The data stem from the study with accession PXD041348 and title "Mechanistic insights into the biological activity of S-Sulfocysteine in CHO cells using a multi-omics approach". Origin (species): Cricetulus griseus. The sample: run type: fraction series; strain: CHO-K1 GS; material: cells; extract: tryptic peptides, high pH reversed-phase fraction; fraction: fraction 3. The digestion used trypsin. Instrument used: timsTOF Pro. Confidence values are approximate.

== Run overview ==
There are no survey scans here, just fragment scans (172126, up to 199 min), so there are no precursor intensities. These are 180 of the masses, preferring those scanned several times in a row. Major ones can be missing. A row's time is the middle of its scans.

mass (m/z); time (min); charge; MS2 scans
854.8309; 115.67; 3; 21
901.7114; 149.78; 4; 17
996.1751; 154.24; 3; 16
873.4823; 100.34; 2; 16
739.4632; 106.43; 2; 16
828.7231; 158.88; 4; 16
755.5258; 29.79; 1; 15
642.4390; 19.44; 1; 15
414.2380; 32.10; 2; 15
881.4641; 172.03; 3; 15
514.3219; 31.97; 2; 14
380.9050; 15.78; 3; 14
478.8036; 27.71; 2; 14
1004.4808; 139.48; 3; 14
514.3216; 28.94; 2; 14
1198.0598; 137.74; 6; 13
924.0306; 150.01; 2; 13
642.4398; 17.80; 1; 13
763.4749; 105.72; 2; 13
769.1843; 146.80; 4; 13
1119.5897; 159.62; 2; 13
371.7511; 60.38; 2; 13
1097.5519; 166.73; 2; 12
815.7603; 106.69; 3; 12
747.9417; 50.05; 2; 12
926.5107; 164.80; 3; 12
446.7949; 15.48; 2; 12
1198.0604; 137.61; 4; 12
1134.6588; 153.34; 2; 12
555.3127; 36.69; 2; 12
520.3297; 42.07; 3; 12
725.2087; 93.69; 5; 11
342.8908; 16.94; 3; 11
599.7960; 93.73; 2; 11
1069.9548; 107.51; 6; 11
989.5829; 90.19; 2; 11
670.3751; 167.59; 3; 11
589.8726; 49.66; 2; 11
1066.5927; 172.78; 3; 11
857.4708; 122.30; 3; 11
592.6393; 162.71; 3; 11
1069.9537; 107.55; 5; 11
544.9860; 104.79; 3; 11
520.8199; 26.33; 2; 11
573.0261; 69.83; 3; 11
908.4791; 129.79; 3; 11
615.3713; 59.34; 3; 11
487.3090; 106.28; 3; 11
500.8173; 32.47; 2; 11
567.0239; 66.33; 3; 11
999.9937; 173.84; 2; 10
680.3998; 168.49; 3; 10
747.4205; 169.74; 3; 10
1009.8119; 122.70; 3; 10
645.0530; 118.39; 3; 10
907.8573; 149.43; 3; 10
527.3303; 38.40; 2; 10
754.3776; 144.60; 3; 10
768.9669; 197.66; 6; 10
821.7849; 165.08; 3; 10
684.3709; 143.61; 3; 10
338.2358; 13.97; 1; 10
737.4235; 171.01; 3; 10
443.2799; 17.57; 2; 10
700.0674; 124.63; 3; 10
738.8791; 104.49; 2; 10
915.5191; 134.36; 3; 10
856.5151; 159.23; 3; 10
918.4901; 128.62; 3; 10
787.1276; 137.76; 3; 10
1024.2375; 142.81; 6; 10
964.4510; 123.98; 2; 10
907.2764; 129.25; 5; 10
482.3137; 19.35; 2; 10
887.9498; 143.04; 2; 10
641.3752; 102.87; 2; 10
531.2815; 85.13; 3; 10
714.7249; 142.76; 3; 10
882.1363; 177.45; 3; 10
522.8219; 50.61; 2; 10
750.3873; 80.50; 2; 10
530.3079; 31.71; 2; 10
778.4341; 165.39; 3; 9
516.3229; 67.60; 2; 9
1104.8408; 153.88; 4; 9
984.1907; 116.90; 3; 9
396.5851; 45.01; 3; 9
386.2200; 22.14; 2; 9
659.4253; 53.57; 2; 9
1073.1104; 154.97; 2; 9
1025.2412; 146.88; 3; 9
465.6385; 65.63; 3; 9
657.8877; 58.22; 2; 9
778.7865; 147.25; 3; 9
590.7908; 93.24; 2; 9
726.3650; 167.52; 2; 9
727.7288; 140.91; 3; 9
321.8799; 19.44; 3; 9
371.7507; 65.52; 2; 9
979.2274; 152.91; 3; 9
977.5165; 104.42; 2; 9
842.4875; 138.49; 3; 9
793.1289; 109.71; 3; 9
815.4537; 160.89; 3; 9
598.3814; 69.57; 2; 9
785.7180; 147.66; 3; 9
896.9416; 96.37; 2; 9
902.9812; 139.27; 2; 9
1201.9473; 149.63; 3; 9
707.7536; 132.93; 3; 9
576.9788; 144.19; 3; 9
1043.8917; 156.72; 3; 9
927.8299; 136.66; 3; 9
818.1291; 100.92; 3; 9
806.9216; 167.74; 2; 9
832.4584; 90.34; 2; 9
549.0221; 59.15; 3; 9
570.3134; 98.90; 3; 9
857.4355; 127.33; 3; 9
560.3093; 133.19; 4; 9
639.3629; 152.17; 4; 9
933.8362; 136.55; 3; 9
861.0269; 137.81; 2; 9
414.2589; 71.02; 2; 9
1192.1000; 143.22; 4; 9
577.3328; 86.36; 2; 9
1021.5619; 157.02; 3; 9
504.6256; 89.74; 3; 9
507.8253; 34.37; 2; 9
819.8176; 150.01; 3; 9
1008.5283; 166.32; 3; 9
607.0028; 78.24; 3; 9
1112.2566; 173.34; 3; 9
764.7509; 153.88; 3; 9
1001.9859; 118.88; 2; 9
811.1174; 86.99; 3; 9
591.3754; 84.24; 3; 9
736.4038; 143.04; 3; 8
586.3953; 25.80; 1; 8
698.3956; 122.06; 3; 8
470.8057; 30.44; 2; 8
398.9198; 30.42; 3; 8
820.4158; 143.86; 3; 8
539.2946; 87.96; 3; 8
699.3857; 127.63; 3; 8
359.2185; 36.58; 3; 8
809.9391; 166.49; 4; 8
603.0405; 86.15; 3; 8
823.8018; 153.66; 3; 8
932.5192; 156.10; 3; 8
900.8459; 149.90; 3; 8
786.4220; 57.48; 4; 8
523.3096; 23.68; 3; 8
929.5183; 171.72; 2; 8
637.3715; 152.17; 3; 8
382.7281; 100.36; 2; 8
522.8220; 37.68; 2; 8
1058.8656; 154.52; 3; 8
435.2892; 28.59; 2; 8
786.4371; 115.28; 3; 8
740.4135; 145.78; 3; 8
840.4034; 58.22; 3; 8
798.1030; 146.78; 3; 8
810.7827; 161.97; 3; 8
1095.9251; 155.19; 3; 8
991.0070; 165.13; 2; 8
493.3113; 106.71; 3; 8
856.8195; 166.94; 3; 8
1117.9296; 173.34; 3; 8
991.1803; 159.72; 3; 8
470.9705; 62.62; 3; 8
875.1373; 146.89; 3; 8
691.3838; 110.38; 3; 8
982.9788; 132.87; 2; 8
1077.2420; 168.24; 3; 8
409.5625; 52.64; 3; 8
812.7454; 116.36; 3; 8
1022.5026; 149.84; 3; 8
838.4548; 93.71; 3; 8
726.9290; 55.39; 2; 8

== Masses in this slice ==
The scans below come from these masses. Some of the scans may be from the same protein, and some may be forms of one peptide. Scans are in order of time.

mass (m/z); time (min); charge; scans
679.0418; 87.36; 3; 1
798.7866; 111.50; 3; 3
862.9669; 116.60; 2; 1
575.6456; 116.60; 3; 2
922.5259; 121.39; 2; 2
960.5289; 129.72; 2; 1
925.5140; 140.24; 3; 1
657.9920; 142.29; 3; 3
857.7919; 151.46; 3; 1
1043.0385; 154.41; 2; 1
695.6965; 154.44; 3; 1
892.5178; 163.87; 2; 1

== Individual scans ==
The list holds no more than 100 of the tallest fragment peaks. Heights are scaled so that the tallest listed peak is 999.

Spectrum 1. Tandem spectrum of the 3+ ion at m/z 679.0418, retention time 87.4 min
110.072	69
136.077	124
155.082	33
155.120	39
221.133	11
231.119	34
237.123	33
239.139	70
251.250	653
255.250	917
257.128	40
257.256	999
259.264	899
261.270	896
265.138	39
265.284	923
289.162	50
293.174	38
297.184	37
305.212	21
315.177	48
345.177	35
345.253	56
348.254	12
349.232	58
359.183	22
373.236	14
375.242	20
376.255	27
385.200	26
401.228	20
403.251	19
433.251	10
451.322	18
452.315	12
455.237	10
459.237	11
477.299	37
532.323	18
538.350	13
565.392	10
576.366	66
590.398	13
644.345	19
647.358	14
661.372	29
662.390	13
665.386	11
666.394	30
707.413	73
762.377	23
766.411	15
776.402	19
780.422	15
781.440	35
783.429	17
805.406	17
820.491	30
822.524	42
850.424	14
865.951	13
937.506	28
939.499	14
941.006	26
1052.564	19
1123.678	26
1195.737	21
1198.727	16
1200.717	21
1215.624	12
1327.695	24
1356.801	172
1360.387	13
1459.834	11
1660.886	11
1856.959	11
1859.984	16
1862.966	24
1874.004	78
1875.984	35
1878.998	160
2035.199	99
Peptide call: [+304.2071]-ATVMLYDDTNK[+304.2071]R
Est. probability: 90%
Lower-ranked matches: none
From: Vasodilator-stimulated phosphoprotein (Vasp, A0A9J7JY26)
Fragment ions: 822.524 [y4] | 1052.564 [y6] | 1215.624 [y7] | 376.255 [b1] | 477.299 [b2] | 576.366 [b3] | 707.413 [b4] | 820.491 [b5] | 590.398 [y2-NH3] | 403.251 [y4-NH3++] | 348.254 [a1] | 136.077 [immonium Y] | 305.212 [intact tag]

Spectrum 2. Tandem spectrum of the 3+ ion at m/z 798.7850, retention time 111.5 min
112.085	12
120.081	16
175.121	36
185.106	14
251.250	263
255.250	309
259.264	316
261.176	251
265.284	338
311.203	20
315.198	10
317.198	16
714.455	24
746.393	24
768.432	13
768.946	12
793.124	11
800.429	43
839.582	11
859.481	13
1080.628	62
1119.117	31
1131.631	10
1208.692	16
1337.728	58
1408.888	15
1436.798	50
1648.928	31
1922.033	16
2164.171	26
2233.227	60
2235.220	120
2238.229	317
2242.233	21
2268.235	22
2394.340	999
Peptide call: [+304.2071]-K[+304.2071]MPDQEVVINC[+57.0215]AIIR
Est. probability: 90%
Lower-ranked matches: none
From: Vasodilator-stimulated phosphoprotein (Vasp, A0A9J7JY26)
Fragment ions: 175.121 [y1] | 746.393 [y6] | 859.481 [y7] | 1080.628 [b4] | 1208.692 [b5] | 1337.728 [b6] | 1436.798 [b7] | 768.432 [b8++] | 1648.928 [b9] | 793.124 [p-NH3+++] | 2394.340 [p] | 112.085 [immonium R-NH3]

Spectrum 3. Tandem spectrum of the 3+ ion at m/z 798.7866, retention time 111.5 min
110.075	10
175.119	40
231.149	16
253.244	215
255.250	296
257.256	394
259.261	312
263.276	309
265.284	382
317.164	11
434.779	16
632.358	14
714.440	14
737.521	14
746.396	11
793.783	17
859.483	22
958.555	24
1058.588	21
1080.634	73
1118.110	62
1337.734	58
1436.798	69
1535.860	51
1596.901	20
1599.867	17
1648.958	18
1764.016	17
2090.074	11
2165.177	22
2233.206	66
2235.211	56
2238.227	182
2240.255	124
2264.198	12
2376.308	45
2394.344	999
Same precursor as scan 2 and at about the same time. Recurring here: that scan's b4, b6, b7, b9, y1, y6 and y7.
Peptide call: [+304.2071]-K[+304.2071]MPDQEVVINC[+57.0215]AIIR
Est. probability: 90%
Lower-ranked matches: none
From: Vasodilator-stimulated phosphoprotein (Vasp, A0A9J7JY26)
Fragment ions: 175.119 [y1] | 632.358 [y5] | 746.396 [y6] | 859.483 [y7] | 958.555 [y8] | 737.521 [b1] | 434.779 [b2++] | 1080.634 [b4] | 1337.734 [b6] | 1436.798 [b7] | 1535.860 [b8] | 1648.958 [b9] | 2394.344 [p]

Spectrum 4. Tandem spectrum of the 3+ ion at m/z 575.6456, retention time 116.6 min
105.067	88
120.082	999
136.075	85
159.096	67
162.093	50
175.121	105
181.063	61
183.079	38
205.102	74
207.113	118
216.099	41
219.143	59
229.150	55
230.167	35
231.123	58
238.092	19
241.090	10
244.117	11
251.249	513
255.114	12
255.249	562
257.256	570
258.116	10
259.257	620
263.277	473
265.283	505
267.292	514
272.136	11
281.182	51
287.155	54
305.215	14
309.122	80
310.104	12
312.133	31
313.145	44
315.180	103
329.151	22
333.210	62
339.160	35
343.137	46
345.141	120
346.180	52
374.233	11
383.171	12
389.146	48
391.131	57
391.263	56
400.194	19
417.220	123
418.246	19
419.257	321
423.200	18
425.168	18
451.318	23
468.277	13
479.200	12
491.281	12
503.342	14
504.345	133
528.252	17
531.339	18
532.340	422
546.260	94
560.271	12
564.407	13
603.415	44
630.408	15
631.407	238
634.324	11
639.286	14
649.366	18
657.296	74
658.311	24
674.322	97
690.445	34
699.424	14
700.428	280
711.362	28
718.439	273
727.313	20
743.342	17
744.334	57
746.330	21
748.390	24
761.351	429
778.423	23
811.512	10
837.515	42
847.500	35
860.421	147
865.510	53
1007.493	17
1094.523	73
Peptide call: [+304.2071]-NLVSFVSQEAGNR
Est. probability: 99%
Lower-ranked matches: none
From: Transmembrane protein (H671_4g13125, A0A061I2J5)
Fragment ions: 175.121 [y1] | 346.180 [y3] | 417.220 [y4] | 546.260 [y5] | 674.322 [y6] | 761.351 [y7] | 860.421 [y8] | 1007.493 [y9] | 1094.523 [y10] | 419.257 [b1] | 532.340 [b2] | 631.407 [b3] | 718.439 [b4] | 865.510 [b5] | 272.136 [y2-NH3] | 329.151 [y3-NH3] | 400.194 [y4-NH3] | 528.252 [y5-H2O] | 657.296 [y6-NH3] | 743.342 [y7-H2O] | 744.334 [y7-NH3] | 700.428 [b4-H2O] | 847.500 [b5-H2O] | 391.263 [a1] | 504.345 [a2] | 603.415 [a3] | 690.445 [a4] | 837.515 [a5] | 216.099 [int. SQ] | 345.141 [int. SQE] | 120.082 [immonium F] | 305.215 [intact tag]

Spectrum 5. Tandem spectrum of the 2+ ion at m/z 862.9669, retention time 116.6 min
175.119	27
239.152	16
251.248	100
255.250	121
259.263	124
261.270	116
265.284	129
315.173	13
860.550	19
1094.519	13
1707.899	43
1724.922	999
Peptide call: [+304.2071]-NLVSFVSQEAGNR
Est. probability: 60%
Lower-ranked matches: none
From: Transmembrane protein (H671_4g13125, A0A061I2J5), if the peptide is right
Fragment ions: 175.119 [y1] | 1094.519 [y10] | 1724.922 [p]

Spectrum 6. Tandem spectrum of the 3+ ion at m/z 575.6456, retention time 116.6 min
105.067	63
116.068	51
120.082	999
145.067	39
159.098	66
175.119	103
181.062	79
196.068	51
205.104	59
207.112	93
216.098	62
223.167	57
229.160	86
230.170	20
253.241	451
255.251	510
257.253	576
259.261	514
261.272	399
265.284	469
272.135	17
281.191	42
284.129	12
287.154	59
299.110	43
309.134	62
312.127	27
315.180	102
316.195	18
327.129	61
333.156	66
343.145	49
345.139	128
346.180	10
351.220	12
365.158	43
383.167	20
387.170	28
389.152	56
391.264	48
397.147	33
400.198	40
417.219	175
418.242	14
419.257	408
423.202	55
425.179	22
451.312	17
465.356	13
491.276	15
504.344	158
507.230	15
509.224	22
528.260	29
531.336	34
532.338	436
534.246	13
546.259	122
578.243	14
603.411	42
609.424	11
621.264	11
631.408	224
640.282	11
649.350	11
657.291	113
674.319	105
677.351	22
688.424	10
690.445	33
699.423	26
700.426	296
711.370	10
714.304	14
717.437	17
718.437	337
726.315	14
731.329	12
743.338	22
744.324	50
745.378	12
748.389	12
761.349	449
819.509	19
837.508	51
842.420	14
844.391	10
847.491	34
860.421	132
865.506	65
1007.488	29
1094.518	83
The same precursor as scan 4 and at about the same time. The peaks in common include scan 4's y3, y4, y5, y6, y7, y8, y9 and y10.
Peptide call: [+304.2071]-NLVSFVSQEAGNR
Est. probability: 99%
Lower-ranked matches: none
From: Transmembrane protein (H671_4g13125, A0A061I2J5)
Fragment ions: 175.119 [y1] | 346.180 [y3] | 417.219 [y4] | 546.259 [y5] | 674.319 [y6] | 761.349 [y7] | 860.421 [y8] | 1007.488 [y9] | 1094.518 [y10] | 419.257 [b1] | 532.338 [b2] | 631.408 [b3] | 718.437 [b4] | 865.506 [b5] | 272.135 [y2-NH3] | 400.198 [y4-NH3] | 657.291 [y6-NH3] | 743.338 [y7-H2O] | 744.324 [y7-NH3] | 842.420 [y8-H2O] | 700.426 [b4-H2O] | 847.491 [b5-H2O] | 391.264 [a1] | 504.344 [a2] | 603.411 [a3] | 690.445 [a4] | 837.508 [a5] | 216.098 [int. SQ] | 327.129 [int. SQE-H2O] | 345.139 [int. SQE] | 120.082 [immonium F]

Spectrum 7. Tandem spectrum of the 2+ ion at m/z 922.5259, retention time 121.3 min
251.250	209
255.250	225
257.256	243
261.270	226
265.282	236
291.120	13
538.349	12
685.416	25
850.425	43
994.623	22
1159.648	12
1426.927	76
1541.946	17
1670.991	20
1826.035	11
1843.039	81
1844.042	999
Peptide call: [+42.0106]-MEDK[+304.2071]PLVFSK[+304.2071]
Est. probability: 90%
Lower-ranked matches: none
From: Transmembrane protein (H671_4g13125, A0A061I2J5)
Fragment ions: 538.349 [y2] | 685.416 [y3] | 994.623 [y6] | 1426.927 [y7] | 1541.946 [y8] | 1670.991 [y9] | 850.425 [b4] | 1844.042 [p]

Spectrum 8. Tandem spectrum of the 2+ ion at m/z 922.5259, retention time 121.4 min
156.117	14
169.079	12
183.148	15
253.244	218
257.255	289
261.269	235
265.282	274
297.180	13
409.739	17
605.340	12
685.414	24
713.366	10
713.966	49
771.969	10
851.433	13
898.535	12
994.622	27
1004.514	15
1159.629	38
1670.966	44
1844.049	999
The same precursor as scan 7 and at about the same time. Recurring here: scan 7's y3, y6 and y9.
Peptide call: [+42.0106]-MEDK[+304.2071]PLVFSK[+304.2071]
Est. probability: 90%
Lower-ranked matches: none
From: Transmembrane protein (H671_4g13125, A0A061I2J5)
Fragment ions: 685.414 [y3] | 994.622 [y6] | 713.966 [y7++] | 1670.966 [y9] | 1159.629 [b7] | 1844.049 [p]

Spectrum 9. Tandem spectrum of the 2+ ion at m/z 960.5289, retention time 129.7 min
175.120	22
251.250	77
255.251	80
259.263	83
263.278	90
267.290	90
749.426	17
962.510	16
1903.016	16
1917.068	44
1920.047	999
Peptide call: [+304.2071]-LGALQGDPDALNLYR
Est. probability: 60%
Lower-ranked matches: none
From: Vacuolar protein sorting-associated protein 18 homolog (Vps18, G3ICK2), if the peptide is right
Fragment ions: 175.120 [y1] | 749.426 [y6] | 1920.047 [p]

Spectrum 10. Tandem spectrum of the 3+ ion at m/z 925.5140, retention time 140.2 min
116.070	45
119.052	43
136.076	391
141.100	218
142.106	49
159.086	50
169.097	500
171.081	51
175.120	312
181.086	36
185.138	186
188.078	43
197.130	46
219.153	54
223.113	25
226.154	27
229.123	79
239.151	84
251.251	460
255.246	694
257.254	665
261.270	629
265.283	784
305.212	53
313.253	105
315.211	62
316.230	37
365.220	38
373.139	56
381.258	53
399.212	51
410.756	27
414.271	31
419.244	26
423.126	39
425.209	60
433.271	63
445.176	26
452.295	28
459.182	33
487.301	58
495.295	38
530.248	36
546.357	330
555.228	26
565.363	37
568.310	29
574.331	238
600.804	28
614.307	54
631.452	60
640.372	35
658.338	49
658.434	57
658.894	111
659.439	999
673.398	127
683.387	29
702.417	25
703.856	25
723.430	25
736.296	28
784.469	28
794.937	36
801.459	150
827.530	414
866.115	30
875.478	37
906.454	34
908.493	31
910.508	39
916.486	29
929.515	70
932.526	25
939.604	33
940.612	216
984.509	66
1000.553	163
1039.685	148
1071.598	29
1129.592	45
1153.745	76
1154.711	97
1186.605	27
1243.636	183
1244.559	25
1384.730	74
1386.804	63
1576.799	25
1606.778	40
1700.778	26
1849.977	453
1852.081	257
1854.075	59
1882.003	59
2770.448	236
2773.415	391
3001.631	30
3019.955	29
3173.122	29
Peptide call: [+304.2071]-QLIPALVNYSQGGEAQQVSQAIR
Est. probability: 99%
Lower-ranked matches: none
From: Vacuolar protein sorting-associated protein 18 homolog (Vps18, G3ICK2)
Fragment ions: 175.120 [y1] | 487.301 [y4] | 574.331 [y5] | 673.398 [y6] | 801.459 [y7] | 929.515 [y8] | 1000.553 [y9] | 1129.592 [y10] | 1186.605 [y11] | 1243.636 [y12] | 433.271 [b1] | 546.357 [b2] | 659.439 [b3] | 827.530 [b5] | 940.612 [b6] | 1039.685 [b7] | 1386.804 [b10-NH3] | 631.452 [a3] | 495.295 [int. PALVN] | 136.076 [immonium Y] | 305.212 [intact tag]

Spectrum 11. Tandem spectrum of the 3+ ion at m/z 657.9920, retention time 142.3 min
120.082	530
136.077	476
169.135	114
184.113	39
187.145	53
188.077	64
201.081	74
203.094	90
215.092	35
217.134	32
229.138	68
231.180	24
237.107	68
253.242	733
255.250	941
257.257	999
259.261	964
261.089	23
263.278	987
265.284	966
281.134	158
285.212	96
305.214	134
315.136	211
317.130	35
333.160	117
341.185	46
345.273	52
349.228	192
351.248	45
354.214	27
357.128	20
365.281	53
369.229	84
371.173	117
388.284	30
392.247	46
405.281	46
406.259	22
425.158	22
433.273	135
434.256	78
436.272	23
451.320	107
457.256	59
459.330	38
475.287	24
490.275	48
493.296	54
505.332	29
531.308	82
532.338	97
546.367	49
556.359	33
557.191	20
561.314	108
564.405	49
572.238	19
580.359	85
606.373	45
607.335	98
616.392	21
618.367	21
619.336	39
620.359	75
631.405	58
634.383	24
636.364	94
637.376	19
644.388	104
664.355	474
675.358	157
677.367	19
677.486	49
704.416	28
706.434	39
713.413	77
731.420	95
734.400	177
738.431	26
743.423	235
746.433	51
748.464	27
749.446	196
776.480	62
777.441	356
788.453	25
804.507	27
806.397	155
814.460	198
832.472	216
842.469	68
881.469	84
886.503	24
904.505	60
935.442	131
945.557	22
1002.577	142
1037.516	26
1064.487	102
Peptide call: [+304.2071]-STGGGLMEEMNAMLAR
Est. probability: 90%
Lower-ranked matches: none
From: Vasodilator-stimulated phosphoprotein (Vasp, A0A9J7JY26)
Fragment ions: 490.275 [y4] | 561.314 [y5] | 675.358 [y6] | 806.397 [y7] | 935.442 [y8] | 1064.487 [y9] | 392.247 [b1] | 493.296 [b2] | 607.335 [b4] | 664.355 [b5] | 777.441 [b6] | 1037.516 [b8] | 475.287 [b2-H2O] | 636.364 [a5] | 749.446 [a6] | 305.214 [intact tag]

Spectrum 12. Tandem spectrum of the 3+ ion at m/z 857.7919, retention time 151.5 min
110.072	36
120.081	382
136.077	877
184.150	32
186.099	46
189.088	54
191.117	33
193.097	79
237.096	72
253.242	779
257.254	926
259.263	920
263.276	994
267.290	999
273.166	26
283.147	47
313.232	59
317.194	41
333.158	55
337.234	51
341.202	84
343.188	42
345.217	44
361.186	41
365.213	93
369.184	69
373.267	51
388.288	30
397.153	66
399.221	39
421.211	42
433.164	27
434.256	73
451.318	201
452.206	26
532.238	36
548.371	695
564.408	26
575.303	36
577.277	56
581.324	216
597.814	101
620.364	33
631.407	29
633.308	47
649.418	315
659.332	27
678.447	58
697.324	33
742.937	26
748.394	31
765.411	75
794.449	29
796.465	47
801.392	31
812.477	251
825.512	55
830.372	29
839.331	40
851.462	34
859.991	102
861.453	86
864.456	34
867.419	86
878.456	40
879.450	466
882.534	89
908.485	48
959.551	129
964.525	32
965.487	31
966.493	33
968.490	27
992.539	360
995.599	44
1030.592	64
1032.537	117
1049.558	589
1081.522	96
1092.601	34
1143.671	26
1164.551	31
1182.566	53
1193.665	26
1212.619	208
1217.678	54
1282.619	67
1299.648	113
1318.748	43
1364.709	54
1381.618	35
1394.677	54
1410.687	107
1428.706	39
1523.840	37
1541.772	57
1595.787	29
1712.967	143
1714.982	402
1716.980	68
Peptide call: [+304.2071]-EFPSNLGYSELAFYTPK[+304.2071]
Est. probability: 99%
Lower-ranked matches: none
From: Vacuolar protein sorting-associated protein 18 homolog (Vps18, G3ICK2)
Fragment ions: 451.318 [y1] | 548.371 [y2] | 649.418 [y3] | 812.477 [y4] | 959.551 [y5] | 1030.592 [y6] | 1143.671 [y7] | 434.256 [b1] | 581.324 [b2] | 765.411 [b4] | 879.450 [b5] | 992.539 [b6] | 1049.558 [b7] | 1212.619 [b8] | 1299.648 [b9] | 1428.706 [b10] | 1541.772 [b11] | 631.407 [y3-H2O] | 1032.537 [b7-NH3] | 1282.619 [b9-NH3] | 1410.687 [b10-H2O] | 1595.787 [b12-NH3] | 851.462 [a5] | 120.081 [immonium F] | 136.077 [immonium Y]

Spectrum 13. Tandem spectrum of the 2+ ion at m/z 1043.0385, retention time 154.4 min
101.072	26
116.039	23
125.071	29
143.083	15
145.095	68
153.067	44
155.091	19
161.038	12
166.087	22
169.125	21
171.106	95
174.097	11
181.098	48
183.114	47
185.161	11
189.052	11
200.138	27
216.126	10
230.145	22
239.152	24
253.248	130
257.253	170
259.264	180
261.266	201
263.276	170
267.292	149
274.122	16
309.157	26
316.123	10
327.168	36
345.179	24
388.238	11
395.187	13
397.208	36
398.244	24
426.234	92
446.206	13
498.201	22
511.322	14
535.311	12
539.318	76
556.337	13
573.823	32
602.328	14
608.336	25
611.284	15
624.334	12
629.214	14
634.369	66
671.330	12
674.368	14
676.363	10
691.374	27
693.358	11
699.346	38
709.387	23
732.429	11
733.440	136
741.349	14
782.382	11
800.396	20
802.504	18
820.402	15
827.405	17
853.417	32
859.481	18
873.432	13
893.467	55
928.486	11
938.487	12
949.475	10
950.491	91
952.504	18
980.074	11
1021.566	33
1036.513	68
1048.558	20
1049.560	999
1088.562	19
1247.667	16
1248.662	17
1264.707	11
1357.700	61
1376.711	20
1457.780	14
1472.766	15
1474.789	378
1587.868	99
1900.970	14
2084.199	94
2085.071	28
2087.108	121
Peptide call: [+304.2071]-TEVVC[+57.0215]GVPTQVIC[+57.0215]TAF
Est. probability: 99%
Lower-ranked matches: none
From: Transmembrane protein (H671_4g13125, A0A061I2J5)
Fragment ions: 166.087 [y1] | 498.201 [y4] | 611.284 [y5] | 1036.513 [y9] | 634.369 [b3] | 733.440 [b4] | 893.467 [b5] | 950.491 [b6] | 1049.560 [b7] | 1247.667 [b9] | 1474.789 [b11] | 1587.868 [b12] | 820.402 [y7-H2O] | 1357.700 [b10-H2O] | 1021.566 [a7] | 2085.071 [p] | 274.122 [int. IC[+57.0215]] | 309.157 [int. PTQ-H2O] | 327.168 [int. PTQ] | 426.234 [int. VPTQ] | 446.206 [int. IC[+57.0215]TA] | 539.318 [int. PTQVI] | 699.346 [int. PTQVIC[+57.0215]] | 101.072 [immonium Q] | 1248.662 [b9 iso1]

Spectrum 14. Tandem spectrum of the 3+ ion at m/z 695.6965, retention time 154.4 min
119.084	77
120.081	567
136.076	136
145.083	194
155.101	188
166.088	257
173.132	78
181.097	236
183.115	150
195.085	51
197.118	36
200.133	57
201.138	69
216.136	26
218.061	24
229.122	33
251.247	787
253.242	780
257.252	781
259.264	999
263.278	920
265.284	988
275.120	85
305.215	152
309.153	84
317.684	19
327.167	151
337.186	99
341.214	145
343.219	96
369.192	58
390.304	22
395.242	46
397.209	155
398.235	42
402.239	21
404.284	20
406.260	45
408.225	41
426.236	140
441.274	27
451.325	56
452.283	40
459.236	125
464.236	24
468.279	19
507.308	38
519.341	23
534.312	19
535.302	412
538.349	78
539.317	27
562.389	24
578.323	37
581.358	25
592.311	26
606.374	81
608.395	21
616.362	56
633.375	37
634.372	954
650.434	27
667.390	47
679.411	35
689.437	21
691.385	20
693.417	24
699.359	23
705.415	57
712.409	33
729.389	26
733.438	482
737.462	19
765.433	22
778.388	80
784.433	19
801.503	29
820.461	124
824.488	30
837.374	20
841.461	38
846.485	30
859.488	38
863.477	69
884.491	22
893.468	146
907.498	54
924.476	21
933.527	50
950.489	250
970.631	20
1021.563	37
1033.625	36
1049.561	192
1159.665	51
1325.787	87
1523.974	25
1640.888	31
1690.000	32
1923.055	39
Same neutral mass as scan 13, in a different charge state and at about the same time. The peaks in common include scan 13's b3, b4, b5, b6, b7 and y1.
Peptide call: [+304.2071]-TEVVC[+57.0215]GVPTQVIC[+57.0215]TAF
Est. probability: 99%
Lower-ranked matches: none
From: Transmembrane protein (H671_4g13125, A0A061I2J5)
Fragment ions: 166.088 [y1] | 406.260 [b1] | 535.302 [b2] | 634.372 [b3] | 733.438 [b4] | 893.468 [b5] | 950.489 [b6] | 1049.561 [b7] | 616.362 [b3-H2O] | 507.308 [a2] | 606.374 [a3] | 1021.563 [a7] | 309.153 [int. PTQ-H2O] | 327.167 [int. PTQ] | 341.214 [int. QVI] | 426.236 [int. VPTQ] | 539.317 [int. PTQVI] | 120.081 [immonium F] | 305.215 [intact tag]

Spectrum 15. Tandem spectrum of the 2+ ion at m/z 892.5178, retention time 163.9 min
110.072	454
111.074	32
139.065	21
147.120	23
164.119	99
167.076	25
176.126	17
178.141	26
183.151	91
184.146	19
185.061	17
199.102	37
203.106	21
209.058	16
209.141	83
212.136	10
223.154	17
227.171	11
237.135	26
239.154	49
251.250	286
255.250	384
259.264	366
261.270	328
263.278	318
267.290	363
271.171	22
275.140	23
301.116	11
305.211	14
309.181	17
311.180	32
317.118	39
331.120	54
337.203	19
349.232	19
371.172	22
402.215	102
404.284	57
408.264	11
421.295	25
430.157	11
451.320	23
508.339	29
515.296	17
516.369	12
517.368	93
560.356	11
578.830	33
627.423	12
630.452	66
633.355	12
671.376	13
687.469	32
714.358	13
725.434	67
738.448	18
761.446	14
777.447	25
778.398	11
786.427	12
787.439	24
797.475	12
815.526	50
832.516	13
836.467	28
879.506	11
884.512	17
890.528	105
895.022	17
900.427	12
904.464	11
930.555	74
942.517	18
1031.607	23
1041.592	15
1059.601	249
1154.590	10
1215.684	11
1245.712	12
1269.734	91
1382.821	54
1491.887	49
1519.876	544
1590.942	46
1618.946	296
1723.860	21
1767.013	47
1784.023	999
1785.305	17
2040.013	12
Peptide call: [+304.2071]-VLLGQDEPLIHVF
Est. probability: 99%
Lower-ranked matches: none
From: Transmembrane protein (H671_4g13125, A0A061I2J5)
Fragment ions: 402.215 [y3] | 515.296 [y4] | 725.434 [y6] | 1154.590 [y10] | 404.284 [b1] | 517.368 [b2] | 630.452 [b3] | 687.469 [b4] | 815.526 [b5] | 930.555 [b6] | 1059.601 [b7] | 1269.734 [b9] | 1382.821 [b10] | 1519.876 [b11] | 1618.946 [b12] | 836.467 [y7-H2O] | 1041.592 [b7-H2O] | 1031.607 [a7] | 1491.887 [a11] | 1784.023 [p] | 301.116 [int. GQD] | 430.157 [int. GQDE] | 560.356 [int. PLIHV] | 110.072 [immonium H] | 111.074 [immonium H iso1]

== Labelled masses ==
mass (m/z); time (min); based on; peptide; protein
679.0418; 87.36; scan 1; [+304.2071]-ATVMLYDDTNK[+304.2071]R; Vasp
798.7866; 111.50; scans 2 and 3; [+304.2071]-K[+304.2071]MPDQEVVINC[+57.0215]AIIR; Vasp
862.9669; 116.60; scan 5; [+304.2071]-NLVSFVSQEAGNR (uncertain); Transmembrane protein (A0A061I2J5), if the peptide is right
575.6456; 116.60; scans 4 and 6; [+304.2071]-NLVSFVSQEAGNR; Transmembrane protein (A0A061I2J5)
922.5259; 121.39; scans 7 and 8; [+42.0106]-MEDK[+304.2071]PLVFSK[+304.2071]; Transmembrane protein (A0A061I2J5)
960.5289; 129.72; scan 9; [+304.2071]-LGALQGDPDALNLYR (uncertain); Vps18, if the peptide is right
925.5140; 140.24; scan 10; [+304.2071]-QLIPALVNYSQGGEAQQVSQAIR; Vps18
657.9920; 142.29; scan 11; [+304.2071]-STGGGLMEEMNAMLAR; Vasp
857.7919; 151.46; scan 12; [+304.2071]-EFPSNLGYSELAFYTPK[+304.2071]; Vps18
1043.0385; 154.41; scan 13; [+304.2071]-TEVVC[+57.0215]GVPTQVIC[+57.0215]TAF; Transmembrane protein (A0A061I2J5)
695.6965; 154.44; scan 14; [+304.2071]-TEVVC[+57.0215]GVPTQVIC[+57.0215]TAF; Transmembrane protein (A0A061I2J5)
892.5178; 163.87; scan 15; [+304.2071]-VLLGQDEPLIHVF; Transmembrane protein (A0A061I2J5)

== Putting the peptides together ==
- Scans 1, 2, 3 and 11: 3 peptides of Vasodilator-stimulated phosphoprotein (Vasp, A0A9J7JY26). These scans cover residues 11-22, 53-67 and 253-268 of its 375 residues.
- Scans 4, 6, 7, 8, 13, 14 and 15: 4 peptides of Transmembrane protein (H671_4g13125, A0A061I2J5). These scans cover residues 1-10, 13-28, 66-78 and 81-93 of its 475 residues. Scan 5 may belong here too.
- Scans 10 and 12: 2 peptides of Vacuolar protein sorting-associated protein 18 homolog (Vps18, G3ICK2). These scans cover residues 260-276 and 625-647 of its 973 residues. Scan 9 may belong here too.